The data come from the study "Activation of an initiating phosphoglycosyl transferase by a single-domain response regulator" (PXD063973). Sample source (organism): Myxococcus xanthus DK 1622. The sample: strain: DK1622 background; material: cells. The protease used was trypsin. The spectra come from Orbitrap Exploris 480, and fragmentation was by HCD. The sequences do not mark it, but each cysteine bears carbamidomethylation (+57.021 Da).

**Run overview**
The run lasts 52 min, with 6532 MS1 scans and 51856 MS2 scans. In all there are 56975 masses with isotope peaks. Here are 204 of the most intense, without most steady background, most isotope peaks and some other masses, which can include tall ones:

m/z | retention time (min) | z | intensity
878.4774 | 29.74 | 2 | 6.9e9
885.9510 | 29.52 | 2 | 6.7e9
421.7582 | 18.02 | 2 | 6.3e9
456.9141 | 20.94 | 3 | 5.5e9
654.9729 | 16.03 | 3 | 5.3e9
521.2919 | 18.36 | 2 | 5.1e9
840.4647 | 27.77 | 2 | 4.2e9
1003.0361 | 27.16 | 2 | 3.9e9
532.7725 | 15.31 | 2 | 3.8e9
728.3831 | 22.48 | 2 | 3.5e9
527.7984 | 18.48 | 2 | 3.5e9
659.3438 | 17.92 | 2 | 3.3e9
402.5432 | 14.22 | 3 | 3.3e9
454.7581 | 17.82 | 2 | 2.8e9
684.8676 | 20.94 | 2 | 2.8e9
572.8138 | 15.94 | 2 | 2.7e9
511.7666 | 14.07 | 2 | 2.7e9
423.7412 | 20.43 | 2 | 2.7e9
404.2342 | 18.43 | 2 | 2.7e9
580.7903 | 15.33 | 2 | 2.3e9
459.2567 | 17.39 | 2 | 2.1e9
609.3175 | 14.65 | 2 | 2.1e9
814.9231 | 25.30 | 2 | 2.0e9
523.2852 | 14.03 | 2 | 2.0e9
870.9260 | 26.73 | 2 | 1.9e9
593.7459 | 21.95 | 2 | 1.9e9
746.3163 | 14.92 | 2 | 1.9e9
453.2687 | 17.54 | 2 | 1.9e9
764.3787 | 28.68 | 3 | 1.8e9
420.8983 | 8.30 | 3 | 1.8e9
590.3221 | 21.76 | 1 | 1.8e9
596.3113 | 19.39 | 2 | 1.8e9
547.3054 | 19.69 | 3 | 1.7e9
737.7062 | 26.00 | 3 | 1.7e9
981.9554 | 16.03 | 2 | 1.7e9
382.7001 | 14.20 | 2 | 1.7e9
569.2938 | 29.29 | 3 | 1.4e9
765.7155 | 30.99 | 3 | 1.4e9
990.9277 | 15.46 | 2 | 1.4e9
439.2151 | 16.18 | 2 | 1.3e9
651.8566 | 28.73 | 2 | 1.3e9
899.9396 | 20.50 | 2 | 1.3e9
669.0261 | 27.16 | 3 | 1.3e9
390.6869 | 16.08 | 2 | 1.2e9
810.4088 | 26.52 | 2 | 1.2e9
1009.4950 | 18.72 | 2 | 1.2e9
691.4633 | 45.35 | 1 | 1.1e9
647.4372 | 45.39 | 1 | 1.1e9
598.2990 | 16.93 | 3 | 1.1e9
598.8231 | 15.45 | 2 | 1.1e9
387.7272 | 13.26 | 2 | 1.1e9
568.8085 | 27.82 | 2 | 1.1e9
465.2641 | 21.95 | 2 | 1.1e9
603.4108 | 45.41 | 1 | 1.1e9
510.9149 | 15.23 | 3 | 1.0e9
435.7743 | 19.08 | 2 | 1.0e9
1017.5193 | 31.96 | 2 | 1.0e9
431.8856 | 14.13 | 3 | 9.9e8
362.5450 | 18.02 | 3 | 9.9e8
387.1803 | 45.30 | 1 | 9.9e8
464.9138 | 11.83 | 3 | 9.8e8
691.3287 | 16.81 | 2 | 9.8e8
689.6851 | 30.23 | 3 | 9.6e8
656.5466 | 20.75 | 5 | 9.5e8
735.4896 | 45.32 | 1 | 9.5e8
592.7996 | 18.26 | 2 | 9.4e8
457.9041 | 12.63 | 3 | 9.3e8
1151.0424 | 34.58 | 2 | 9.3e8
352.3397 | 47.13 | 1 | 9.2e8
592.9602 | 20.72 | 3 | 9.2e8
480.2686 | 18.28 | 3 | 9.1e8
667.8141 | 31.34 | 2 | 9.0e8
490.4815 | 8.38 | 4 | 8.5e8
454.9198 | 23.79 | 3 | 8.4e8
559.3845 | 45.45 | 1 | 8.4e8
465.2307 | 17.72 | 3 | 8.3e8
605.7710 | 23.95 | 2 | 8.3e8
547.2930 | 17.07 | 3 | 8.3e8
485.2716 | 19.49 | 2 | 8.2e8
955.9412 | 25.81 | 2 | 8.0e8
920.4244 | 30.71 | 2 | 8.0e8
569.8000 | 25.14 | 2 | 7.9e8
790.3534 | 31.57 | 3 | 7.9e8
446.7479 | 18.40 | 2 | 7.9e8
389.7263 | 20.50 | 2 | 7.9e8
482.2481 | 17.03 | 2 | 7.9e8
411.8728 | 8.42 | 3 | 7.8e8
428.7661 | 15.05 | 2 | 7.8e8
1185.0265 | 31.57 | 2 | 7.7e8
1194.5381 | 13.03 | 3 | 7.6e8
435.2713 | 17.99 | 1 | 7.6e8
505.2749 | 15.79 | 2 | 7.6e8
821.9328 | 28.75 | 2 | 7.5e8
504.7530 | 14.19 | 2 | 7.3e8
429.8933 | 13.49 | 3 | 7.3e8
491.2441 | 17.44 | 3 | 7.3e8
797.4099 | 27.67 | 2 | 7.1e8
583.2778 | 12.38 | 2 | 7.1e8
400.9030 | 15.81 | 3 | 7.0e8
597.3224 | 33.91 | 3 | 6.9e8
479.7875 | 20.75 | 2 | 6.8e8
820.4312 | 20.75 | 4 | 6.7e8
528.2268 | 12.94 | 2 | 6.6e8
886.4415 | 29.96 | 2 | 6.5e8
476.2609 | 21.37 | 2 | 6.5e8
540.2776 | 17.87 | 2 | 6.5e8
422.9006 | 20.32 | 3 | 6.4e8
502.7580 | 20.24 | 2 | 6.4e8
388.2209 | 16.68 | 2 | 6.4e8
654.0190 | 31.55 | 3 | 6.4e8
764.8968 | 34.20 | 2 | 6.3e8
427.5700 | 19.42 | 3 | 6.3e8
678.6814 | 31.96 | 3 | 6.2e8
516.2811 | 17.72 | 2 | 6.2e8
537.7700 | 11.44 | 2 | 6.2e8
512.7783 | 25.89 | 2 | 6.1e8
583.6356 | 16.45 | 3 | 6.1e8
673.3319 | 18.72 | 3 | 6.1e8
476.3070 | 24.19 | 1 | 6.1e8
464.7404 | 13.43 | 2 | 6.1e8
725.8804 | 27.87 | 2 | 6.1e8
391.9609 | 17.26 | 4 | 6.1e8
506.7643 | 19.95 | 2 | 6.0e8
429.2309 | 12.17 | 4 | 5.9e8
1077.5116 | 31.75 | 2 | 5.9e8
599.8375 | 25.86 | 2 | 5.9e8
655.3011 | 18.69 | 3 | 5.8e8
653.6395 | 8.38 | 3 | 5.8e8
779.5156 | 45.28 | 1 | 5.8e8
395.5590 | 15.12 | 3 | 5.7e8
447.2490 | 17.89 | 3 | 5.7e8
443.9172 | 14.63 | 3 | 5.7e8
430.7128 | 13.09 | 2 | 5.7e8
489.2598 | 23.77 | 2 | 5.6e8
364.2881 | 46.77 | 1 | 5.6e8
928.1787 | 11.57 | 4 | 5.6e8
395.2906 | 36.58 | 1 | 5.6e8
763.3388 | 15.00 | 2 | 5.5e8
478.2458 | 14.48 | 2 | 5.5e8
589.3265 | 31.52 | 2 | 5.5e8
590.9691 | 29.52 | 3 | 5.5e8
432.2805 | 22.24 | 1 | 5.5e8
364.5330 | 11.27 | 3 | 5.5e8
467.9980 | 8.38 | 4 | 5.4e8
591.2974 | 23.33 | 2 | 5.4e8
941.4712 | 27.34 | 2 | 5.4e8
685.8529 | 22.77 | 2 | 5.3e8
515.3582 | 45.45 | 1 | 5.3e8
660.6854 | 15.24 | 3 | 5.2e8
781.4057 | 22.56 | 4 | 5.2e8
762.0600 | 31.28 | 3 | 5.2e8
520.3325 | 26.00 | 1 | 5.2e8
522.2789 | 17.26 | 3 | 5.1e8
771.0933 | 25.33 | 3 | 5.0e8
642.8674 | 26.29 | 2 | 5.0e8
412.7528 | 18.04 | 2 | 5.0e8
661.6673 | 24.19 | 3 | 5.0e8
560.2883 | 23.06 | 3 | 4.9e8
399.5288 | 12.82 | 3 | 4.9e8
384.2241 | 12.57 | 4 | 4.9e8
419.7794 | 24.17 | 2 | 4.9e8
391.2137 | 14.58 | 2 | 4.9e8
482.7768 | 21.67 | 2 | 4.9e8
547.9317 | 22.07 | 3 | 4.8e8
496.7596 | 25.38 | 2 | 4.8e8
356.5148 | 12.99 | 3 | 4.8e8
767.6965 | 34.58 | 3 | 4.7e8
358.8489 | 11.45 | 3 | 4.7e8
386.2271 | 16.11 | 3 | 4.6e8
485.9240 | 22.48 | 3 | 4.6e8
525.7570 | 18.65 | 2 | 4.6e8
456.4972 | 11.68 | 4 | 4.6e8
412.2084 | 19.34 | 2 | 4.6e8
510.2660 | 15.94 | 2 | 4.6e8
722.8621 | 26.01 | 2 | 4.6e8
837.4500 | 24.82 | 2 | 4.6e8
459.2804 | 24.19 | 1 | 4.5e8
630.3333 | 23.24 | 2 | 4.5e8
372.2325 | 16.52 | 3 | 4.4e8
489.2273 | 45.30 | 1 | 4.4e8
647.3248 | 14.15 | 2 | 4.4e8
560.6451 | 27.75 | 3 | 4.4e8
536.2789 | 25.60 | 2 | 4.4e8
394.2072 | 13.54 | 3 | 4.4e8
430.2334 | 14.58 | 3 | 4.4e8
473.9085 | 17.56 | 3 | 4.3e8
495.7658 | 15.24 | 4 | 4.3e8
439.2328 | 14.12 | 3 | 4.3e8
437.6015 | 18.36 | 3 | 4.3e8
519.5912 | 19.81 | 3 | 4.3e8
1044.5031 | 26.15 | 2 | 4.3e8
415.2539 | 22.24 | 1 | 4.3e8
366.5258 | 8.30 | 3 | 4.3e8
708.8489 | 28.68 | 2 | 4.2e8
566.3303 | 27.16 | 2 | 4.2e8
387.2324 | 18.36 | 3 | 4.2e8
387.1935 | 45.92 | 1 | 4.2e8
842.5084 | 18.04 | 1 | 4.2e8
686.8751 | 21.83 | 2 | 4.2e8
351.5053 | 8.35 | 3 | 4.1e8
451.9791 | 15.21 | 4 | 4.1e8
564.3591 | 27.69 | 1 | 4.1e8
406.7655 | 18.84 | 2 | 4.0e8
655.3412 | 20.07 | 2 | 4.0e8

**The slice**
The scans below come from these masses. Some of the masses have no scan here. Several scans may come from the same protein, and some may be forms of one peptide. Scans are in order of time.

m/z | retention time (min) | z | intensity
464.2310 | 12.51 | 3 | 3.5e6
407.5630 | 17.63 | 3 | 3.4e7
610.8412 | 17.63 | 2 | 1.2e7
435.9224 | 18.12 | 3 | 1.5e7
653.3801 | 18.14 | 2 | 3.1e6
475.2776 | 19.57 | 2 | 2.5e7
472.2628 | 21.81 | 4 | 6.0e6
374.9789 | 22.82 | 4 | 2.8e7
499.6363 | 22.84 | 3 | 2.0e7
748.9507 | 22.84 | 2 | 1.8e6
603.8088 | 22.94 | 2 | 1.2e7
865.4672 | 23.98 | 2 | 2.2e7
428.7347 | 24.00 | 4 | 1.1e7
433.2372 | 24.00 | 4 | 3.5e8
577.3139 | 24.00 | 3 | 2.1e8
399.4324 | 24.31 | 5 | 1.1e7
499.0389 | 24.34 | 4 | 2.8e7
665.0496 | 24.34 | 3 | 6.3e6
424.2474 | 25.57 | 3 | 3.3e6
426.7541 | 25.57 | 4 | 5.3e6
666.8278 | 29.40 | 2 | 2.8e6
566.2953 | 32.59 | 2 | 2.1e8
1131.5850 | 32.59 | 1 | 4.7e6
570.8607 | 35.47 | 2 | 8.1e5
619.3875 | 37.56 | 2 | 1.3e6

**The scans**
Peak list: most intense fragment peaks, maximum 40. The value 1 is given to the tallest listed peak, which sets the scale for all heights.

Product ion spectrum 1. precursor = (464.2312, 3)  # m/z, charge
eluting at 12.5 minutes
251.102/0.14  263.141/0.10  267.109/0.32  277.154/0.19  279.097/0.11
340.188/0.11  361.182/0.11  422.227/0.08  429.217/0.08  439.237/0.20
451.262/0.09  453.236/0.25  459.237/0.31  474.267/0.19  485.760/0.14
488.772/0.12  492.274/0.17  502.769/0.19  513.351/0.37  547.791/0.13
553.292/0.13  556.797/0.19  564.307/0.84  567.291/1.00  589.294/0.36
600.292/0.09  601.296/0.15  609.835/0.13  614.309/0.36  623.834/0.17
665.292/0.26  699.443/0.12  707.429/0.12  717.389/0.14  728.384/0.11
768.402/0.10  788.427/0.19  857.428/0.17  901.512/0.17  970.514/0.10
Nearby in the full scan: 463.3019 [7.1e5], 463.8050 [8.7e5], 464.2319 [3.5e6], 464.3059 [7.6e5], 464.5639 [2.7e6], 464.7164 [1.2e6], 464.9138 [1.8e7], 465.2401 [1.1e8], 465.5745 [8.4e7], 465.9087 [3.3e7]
First choice: YDEFEGHPLRK (prob. 0.99)
Explained peaks: 513.351 (y4); 614.309 (y10++); 556.797 (y9++); 492.274 (y8++); 251.102 (a2); 547.791 (y9-H2O++); 707.429 (y6); 279.097 (b2)

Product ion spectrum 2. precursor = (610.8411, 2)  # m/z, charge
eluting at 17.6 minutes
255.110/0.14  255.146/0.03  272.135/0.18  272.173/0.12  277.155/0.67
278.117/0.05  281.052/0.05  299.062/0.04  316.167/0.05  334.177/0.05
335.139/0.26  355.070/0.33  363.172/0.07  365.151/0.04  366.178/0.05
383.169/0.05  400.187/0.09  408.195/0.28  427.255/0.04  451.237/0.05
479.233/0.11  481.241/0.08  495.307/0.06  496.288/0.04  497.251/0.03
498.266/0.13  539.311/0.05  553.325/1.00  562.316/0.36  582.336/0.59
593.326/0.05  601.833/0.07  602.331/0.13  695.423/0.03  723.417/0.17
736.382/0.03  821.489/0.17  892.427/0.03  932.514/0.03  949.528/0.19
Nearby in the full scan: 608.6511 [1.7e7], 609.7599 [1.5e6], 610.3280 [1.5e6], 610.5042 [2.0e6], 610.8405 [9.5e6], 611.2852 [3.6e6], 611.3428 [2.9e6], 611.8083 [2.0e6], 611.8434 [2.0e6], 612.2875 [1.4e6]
First choice: DRQPLIPERP (prob. 0.99)
Explained peaks: 553.325 (y9++); 949.528 (b8); 272.135 (b2); 723.417 (b6); 821.489 (y7); 255.110 (b2-NH3); 498.266 (y4); 602.331 (precursor-NH3++); 272.173 (y2); 479.233 (b4-H2O); 400.187 (b3); 481.241 (y4-NH3); 601.833 (precursor-H2O++); 495.307 (internal RQPL); 383.169 (b3-NH3); 496.288 (internal IPER); 255.146 (y2-NH3); 497.251 (b4); 695.423 (a6); 932.514 (y8-NH3)

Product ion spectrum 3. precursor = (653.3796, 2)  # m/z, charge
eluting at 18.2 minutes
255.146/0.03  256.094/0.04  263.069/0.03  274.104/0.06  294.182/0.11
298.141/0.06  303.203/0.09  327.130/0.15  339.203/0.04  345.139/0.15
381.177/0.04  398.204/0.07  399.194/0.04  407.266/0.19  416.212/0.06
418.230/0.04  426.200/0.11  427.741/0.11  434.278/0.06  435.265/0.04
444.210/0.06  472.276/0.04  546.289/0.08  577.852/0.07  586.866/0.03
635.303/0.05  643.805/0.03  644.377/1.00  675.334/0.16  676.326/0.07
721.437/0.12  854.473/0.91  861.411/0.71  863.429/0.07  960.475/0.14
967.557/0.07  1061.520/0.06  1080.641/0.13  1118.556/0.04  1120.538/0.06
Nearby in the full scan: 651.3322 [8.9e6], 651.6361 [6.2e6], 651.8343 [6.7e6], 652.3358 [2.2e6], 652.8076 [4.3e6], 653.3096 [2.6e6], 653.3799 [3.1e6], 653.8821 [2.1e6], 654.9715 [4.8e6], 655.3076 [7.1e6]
First choice: QPLIPERPIKD (prob. 0.99)
Explained peaks: 644.377 (precursor-H2O++); 854.473 (y7); 1080.641 (y9); 721.437 (internal PERPIK); 427.741 (y7++); 577.852 (b10-H2O++); 967.557 (y8); 434.278 (b4-H2O); 435.265 (b4-NH3); 339.203 (b3); 472.276 (y4); 586.866 (b10++)

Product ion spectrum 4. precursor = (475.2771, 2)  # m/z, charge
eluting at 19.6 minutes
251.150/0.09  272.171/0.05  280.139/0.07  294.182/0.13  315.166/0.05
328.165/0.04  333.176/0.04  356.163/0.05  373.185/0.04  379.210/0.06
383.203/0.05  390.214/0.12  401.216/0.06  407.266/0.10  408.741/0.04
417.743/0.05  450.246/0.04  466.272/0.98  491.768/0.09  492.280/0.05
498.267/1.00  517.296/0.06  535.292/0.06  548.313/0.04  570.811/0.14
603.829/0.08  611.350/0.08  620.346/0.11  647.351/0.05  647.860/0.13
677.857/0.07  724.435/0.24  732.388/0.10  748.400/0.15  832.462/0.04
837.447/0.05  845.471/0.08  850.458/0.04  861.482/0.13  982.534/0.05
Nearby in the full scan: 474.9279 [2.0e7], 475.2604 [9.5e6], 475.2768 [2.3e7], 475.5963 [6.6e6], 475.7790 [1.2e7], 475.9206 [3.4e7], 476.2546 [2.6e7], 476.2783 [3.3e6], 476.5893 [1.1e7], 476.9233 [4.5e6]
Relative to scan 3, the neutral mass is about 356.20 Da lighter. Moved by the same mass: scan 3's y7 to 498.267 (y4 here), y8 to 611.350 (y5 here), y9 to 724.435 (y6 here).
First choice: QPLIPERP (prob. 0.99)
Explained peaks: 498.267 (y4); 466.272 (precursor-H2O++); 724.435 (y6); 611.350 (y5); 401.216 (y3); 417.743 (b7++); 383.203 (y3-H2O); 272.171 (y2); 408.741 (b7-H2O++)

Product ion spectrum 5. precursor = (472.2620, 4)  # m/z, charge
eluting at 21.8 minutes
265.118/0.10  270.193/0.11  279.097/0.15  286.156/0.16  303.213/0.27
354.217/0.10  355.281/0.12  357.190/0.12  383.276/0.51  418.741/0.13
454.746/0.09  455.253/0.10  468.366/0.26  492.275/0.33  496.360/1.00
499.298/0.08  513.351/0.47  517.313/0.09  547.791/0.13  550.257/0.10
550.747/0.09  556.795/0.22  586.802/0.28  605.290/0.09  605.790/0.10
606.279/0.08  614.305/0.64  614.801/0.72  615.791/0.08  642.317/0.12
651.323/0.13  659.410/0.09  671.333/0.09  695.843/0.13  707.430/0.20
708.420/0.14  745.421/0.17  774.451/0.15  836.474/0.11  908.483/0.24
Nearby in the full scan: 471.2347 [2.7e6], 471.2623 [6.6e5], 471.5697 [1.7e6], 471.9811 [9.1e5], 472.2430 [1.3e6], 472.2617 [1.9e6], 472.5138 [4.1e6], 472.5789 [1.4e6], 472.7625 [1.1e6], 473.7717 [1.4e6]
Against scan 1, this peptide measures about 495.35 Da heavier. Shared peaks include scan 1's y4, y6, y8++, y9++ and y10++. Moved by the same mass: that scan's b2 to 774.451 (b6 here).
First choice: RILLYDEFEGHPLRK (prob. 0.99)
Explained peaks: 496.360 (b4); 614.801 (y10++ iso1); 614.305 (y10++); 383.276 (b3); 513.351 (y4); 492.275 (y8++); 303.213 (y2); 468.366 (a4); 556.795 (y9++); 707.430 (y6); 774.451 (b6); 279.097 (internal YD); 547.791 (y9-H2O++); 695.843 (y11++); 418.741 (y7++); 355.281 (a3); 270.193 (b2); 836.474 (y7); 354.217 (y6++)

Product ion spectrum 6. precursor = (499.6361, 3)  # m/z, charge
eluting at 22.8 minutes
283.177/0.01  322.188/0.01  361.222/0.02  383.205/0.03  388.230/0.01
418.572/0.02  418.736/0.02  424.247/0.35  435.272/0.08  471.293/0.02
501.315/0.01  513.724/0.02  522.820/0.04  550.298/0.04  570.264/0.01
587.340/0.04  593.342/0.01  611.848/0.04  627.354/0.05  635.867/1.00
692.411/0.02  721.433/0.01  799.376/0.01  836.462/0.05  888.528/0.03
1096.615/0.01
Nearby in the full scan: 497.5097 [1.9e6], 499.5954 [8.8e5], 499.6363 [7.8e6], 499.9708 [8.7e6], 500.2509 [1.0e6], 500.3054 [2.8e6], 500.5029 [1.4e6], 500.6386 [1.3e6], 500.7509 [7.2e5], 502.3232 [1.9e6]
First choice: LIPERPIKDIFR (prob. 0.99)
Explained peaks: 635.867 (y10++); 424.247 (y10+++); 435.272 (y3); 627.354 (y10-NH3++); 587.340 (y9++); 522.820 (y8++); 550.298 (y4); 888.528 (y7); 383.205 (internal PER); 692.411 (y11++); 593.342 (internal PERPI); 721.433 (internal PERPIK); 322.188 (y2)

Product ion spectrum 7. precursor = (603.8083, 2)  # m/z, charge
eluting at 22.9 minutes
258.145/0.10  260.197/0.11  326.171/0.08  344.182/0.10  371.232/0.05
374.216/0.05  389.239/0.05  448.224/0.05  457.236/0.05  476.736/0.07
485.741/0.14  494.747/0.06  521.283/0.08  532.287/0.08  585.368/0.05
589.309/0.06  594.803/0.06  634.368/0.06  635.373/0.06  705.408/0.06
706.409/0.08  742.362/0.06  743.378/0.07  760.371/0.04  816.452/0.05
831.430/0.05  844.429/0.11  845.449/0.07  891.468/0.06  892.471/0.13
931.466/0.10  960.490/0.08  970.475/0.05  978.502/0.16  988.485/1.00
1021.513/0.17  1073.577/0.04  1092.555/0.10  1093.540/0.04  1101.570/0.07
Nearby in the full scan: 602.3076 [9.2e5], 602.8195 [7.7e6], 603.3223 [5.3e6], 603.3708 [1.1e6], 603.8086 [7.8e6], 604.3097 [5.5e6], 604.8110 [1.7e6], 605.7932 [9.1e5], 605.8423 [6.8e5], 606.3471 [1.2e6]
First choice: DIFRGPGTSGLS (prob. 0.99)
Explained peaks: 988.485 (b10); 978.502 (y10); 485.741 (b10-H2O++); 844.429 (b8); 931.466 (b9); 258.145 (y3-H2O); 960.490 (y10-H2O); 532.287 (b4); 1101.570 (b11); 743.378 (b7); 494.747 (b10++); 589.309 (b5); 594.803 (precursor-H2O++); 831.430 (y9); 970.475 (b10-H2O); 1073.577 (y11-H2O)

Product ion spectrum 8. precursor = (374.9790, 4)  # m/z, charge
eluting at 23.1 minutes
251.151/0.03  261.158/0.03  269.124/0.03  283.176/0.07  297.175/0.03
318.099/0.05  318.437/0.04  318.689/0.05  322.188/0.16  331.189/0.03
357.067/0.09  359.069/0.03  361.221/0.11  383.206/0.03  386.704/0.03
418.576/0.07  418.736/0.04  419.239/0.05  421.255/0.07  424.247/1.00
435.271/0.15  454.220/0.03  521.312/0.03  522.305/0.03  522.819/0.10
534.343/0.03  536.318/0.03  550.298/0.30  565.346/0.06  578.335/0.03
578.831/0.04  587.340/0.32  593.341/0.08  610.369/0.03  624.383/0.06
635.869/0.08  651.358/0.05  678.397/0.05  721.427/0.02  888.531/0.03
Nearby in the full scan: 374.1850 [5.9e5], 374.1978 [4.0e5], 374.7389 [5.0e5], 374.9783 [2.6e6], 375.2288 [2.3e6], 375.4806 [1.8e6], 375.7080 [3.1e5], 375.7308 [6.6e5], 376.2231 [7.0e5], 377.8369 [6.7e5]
The same neutral mass as scan 6, at another charge and at about the same time. Shared peaks include that scan's y2, y3, y4, y7, y8++, y9++, y10++ and y10+++.
First choice: LIPERPIKDIFR (prob. 0.99)
Explained peaks: 424.247 (y10+++); 587.340 (y9++); 550.298 (y4); 322.188 (y2); 435.271 (y3); 522.819 (y8++); 593.341 (internal PERPI); 635.869 (y10++); 678.397 (y5); 318.689 (y10++++ iso1); 578.831 (y9-NH3++); 318.437 (y10++++); 383.206 (internal PER); 578.335 (y9-H2O++); 261.158 (internal IF); 331.189 (y5-NH3++); 888.531 (y7)

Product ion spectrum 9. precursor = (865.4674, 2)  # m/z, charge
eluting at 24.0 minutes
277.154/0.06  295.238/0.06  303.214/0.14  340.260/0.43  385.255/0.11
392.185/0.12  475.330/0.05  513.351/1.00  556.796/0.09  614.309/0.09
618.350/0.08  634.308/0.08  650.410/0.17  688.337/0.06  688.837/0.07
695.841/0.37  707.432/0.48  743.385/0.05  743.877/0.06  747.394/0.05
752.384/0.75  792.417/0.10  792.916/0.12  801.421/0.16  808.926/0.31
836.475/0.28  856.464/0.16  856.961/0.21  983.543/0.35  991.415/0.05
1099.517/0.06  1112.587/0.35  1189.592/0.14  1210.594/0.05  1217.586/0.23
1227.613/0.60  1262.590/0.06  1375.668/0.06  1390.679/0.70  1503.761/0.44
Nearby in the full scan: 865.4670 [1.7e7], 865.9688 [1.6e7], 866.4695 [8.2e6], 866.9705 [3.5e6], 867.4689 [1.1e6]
Relative to scan 5, this peptide measures about 156.10 Da lighter. Recurring here: that scan's y2, y4, y6, y7, y9++, y10++ and y11++. Shifted by that mass: scan 5's b4 to 340.260 (b3 here), b6 to 618.350 (b5 here).
First choice: ILLYDEFEGHPLRK (prob. 0.99)
Explained peaks: 513.351 (y4); 752.384 (y12++); 1390.679 (y11); 1227.613 (y10); 707.432 (y6); 1503.761 (y12); 340.260 (b3); 695.841 (y11++); 1112.587 (y9); 983.543 (y8); 808.926 (y13++); 836.475 (y7); 1217.586 (b10); 856.961 (precursor-NH3++); 650.410 (y5); 856.464 (precursor-H2O++); 1189.592 (a10); 303.214 (y2); 392.185 (internal LYD); 792.916 (b13++ iso1); 792.417 (b13++); 556.796 (y9++); 614.309 (y10++); 618.350 (b5); 277.154 (internal LY); 743.877 (y12-NH3++); 743.385 (y12-H2O++); 747.394 (b6); 1210.594 (y10-NH3)

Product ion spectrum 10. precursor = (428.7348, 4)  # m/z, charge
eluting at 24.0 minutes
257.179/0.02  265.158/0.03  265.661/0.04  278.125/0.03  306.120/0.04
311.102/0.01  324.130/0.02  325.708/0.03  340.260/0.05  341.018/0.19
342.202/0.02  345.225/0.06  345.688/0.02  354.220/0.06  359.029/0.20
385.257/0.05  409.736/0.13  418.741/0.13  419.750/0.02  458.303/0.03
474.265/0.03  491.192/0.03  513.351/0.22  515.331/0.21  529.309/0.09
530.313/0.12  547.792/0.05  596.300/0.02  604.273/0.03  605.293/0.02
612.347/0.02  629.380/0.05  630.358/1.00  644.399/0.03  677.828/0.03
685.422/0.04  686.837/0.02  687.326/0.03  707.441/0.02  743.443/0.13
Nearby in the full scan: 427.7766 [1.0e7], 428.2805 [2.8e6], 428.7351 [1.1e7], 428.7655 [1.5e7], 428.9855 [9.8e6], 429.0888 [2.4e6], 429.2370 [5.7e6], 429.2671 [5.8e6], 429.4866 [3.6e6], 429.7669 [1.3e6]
First choice: ILLYDE[Dehydrated]FEGHPLRK (prob. 0.45); or ILLYDEFE[Dehydrated]GHPLRK (prob. 0.45)
Same sequence; the site is what is uncertain.
Explained peaks, assuming the first: 513.351 (y4); 409.736 (y7-H2O++); 418.741 (y7++); 354.220 (y6++); 547.792 (y9++); 340.260 (b3); 306.120 (internal EGH-H2O); 325.708 (y5++); 677.828 (y11-H2O++); 324.130 (internal EGH); 686.837 (y11++); 596.300 (y10-H2O++); 257.179 (y4++)

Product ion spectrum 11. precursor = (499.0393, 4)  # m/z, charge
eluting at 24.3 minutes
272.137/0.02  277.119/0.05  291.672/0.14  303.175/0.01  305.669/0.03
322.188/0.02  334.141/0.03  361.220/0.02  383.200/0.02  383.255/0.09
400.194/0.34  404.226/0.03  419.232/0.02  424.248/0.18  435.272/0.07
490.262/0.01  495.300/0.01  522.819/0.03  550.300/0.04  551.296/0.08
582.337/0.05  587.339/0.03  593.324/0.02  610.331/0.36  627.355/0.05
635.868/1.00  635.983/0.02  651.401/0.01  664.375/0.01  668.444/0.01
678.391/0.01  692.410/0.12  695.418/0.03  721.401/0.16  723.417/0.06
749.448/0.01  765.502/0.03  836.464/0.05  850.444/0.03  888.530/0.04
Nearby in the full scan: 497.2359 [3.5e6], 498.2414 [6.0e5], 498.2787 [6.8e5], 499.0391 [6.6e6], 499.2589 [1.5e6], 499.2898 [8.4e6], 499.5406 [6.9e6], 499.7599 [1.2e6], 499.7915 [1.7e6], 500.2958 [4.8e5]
Against scan 8, the neutral mass is about 496.24 Da heavier. Recurring here: that scan's y3, y4, y5, y7, y8++, y9++, y10++ and y10+++.
First choice: DRQPLIPERPIKDIFR (prob. 0.99)
Explained peaks: 635.868 (y10++); 610.331 (b5); 400.194 (b3); 424.248 (y10+++); 692.410 (y11++); 435.272 (y3); 723.417 (b6); 582.337 (a5); 627.355 (y10-NH3++); 550.300 (y4); 888.530 (y7); 305.669 (b5++); 522.819 (y8++); 587.339 (y9++); 695.418 (a6); 272.137 (b2); 593.324 (b10-NH3++); 322.188 (y2); 678.391 (y5)

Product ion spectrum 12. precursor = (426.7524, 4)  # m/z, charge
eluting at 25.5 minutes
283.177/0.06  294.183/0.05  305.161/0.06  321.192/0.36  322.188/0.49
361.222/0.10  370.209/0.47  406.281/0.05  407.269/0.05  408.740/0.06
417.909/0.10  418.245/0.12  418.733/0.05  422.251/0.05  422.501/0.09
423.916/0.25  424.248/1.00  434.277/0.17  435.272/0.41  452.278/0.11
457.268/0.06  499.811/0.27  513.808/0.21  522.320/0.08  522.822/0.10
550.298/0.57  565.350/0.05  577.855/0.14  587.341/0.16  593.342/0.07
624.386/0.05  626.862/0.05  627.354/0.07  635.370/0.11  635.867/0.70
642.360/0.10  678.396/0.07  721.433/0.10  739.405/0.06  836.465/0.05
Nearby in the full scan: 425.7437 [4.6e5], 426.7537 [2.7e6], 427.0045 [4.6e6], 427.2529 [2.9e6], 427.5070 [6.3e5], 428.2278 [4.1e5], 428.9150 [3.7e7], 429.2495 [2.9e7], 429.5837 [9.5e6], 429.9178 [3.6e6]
First choice: unidentified

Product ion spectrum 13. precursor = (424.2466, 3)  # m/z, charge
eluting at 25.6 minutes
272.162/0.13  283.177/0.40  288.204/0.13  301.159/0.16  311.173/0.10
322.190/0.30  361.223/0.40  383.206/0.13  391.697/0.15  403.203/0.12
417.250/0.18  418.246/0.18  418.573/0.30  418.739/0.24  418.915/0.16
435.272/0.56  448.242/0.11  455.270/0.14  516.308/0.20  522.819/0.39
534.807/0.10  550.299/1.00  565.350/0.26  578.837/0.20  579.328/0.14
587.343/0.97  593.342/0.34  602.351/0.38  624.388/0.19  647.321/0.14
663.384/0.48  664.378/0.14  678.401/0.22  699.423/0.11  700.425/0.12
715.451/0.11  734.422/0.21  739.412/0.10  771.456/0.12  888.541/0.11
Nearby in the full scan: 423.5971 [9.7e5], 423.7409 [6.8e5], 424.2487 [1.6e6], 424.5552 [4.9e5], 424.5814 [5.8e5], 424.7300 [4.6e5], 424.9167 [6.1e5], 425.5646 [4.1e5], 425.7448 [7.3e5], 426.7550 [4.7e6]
Against scan 6, this peptide measures about 226.17 Da lighter. The peaks in common include scan 6's y2, y3, y4, y7, y8++ and y9++.
First choice: PERPIKDIFR (prob. 0.99)
Explained peaks: 550.299 (y4); 587.343 (y9++); 435.272 (y3); 361.223 (b6++); 522.819 (y8++); 593.342 (b5); 418.573 (precursor-NH3+++); 322.190 (y2); 565.350 (a5); 418.739 (b7++); 678.401 (y5); 578.837 (y9-NH3++); 418.246 (precursor-H2O+++); 383.206 (b3); 888.541 (y7)

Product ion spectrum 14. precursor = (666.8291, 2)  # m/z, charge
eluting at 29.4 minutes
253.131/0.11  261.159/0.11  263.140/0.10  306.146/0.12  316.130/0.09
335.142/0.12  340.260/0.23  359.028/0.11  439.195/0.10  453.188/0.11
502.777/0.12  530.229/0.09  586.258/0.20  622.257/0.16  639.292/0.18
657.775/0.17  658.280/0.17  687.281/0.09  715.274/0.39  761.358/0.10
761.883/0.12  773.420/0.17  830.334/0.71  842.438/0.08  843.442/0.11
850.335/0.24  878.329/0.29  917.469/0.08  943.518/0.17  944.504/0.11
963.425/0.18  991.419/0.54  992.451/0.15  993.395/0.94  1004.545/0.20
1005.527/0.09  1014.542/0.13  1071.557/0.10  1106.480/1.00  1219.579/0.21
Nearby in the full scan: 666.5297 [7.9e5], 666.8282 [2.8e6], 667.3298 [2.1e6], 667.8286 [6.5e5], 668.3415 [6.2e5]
Against scan 9, the neutral mass is about 397.28 Da lighter. Shared peaks include that scan's b3. Shifted by that mass: scan 9's y5 to 253.131 (y2 here), y7 to 439.195 (y4 here), y8 to 586.258 (y5 here), y10 to 830.334 (y7 here), y11 to 993.395 (y8 here).
First choice: ILLYDEFEGHP (prob. 0.99)
Explained peaks: 1106.480 (y9); 993.395 (y8); 830.334 (y7); 340.260 (b3); 1219.579 (y10); 586.258 (y5); 253.131 (y2); 439.195 (y4)

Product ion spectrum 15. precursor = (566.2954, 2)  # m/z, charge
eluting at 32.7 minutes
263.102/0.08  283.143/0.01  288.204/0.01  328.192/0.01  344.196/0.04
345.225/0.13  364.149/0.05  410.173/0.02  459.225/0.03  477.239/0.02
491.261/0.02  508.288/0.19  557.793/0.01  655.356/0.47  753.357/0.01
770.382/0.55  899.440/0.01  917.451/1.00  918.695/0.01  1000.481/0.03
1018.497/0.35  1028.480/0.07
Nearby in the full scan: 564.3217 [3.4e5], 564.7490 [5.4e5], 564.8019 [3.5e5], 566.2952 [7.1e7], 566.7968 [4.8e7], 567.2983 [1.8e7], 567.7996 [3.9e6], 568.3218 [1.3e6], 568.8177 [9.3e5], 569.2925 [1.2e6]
First choice: LTFDFYGIR (prob. 0.99)
Explained peaks: 917.451 (y7); 770.382 (y6); 655.356 (y5); 1018.497 (y8); 508.288 (y4); 345.225 (y3); 263.102 (internal FD); 364.149 (internal TFD); 344.196 (b3-H2O); 459.225 (y7++); 1000.481 (y8-H2O); 477.239 (b4); 410.173 (internal FDF); 491.261 (y4-NH3); 288.204 (y2); 753.357 (y6-NH3); 899.440 (y7-H2O)

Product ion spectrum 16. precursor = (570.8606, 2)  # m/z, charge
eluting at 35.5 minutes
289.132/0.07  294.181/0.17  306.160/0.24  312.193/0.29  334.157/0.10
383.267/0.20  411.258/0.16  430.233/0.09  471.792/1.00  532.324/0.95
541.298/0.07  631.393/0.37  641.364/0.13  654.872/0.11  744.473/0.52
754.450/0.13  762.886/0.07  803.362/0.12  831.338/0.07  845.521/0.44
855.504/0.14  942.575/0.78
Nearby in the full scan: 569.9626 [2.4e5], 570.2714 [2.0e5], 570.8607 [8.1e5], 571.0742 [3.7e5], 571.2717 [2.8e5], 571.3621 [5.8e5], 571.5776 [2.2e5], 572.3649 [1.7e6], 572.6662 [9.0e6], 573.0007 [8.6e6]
First choice: VVPTLVPLFR (prob. 0.99)
Explained peaks: 471.792 (y8++); 532.324 (y4); 942.575 (y8); 744.473 (y6); 845.521 (y7); 631.393 (y5); 312.193 (internal PTL); 294.181 (internal PTL-H2O); 411.258 (internal VPTL)

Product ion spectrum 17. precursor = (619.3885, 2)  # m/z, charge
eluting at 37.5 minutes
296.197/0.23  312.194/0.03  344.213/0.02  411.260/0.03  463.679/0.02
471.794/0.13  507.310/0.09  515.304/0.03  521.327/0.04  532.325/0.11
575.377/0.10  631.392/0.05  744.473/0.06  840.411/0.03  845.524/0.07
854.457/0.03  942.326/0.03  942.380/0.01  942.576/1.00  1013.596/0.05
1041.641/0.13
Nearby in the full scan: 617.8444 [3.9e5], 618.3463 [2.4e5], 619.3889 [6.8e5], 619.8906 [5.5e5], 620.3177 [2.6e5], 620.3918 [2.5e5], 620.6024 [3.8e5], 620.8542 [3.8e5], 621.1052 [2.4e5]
Compared with scan 16, this peptide measures about 97.06 Da heavier. Shared peaks include scan 16's y4, y5, y6, y7, y8 and y8++.
First choice: PVVPTLVPLFR (prob. 0.99)
Explained peaks: 942.576 (y8); 296.197 (b3); 471.794 (y8++); 1041.641 (y9); 532.325 (y4); 845.524 (y7); 744.473 (y6); 631.392 (y5); 521.327 (y9++); 411.260 (internal VPTL); 515.304 (y4-NH3); 312.194 (internal PTL)

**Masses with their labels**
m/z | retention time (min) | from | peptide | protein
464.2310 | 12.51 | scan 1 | YDEFEGHPLRK | nuoC
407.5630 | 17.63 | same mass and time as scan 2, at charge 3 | DRQPLIPERP | nuoC
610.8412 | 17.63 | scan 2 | DRQPLIPERP | nuoC
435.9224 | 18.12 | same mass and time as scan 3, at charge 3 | QPLIPERPIKD | nuoC
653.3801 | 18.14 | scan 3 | QPLIPERPIKD | nuoC
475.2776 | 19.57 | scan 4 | QPLIPERP | nuoC
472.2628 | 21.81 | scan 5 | RILLYDEFEGHPLRK | nuoC
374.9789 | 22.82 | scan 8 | LIPERPIKDIFR | nuoC
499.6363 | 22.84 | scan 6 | LIPERPIKDIFR | nuoC
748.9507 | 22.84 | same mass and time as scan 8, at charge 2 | LIPERPIKDIFR | nuoC
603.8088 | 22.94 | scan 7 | DIFRGPGTSGLS | nuoC
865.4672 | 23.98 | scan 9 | ILLYDEFEGHPLRK | nuoC
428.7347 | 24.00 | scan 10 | ILLYDE[Dehydrated]FEGHPLRK (site uncertain) | nuoC
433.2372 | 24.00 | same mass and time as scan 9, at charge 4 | ILLYDEFEGHPLRK | nuoC
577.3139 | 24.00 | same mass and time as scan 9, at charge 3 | ILLYDEFEGHPLRK | nuoC
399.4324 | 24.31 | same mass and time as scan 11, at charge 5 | DRQPLIPERPIKDIFR | nuoC
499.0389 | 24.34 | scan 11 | DRQPLIPERPIKDIFR | nuoC
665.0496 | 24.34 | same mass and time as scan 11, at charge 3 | DRQPLIPERPIKDIFR | nuoC
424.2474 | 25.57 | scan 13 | PERPIKDIFR | nuoC
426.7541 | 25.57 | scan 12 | unknown | -
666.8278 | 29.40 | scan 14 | ILLYDEFEGHP | nuoC
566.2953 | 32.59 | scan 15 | LTFDFYGIR | nuoC
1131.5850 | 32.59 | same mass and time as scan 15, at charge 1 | LTFDFYGIR | nuoC
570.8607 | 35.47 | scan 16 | VVPTLVPLFR | nuoC
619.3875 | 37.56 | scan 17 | PVVPTLVPLFR | nuoC

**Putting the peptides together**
- Scans 1, 2, 3, 4, 5, 6, 7, 8, 9, 10, 11, 13, 14, 15, 16 and 17: 14 peptides of NADH-quinone oxidoreductase subunit C (nuoC, A0A4Y6CT84). These scans cover residues 94-104, 112-120, 129-143 and 149-172 of its 172 residues.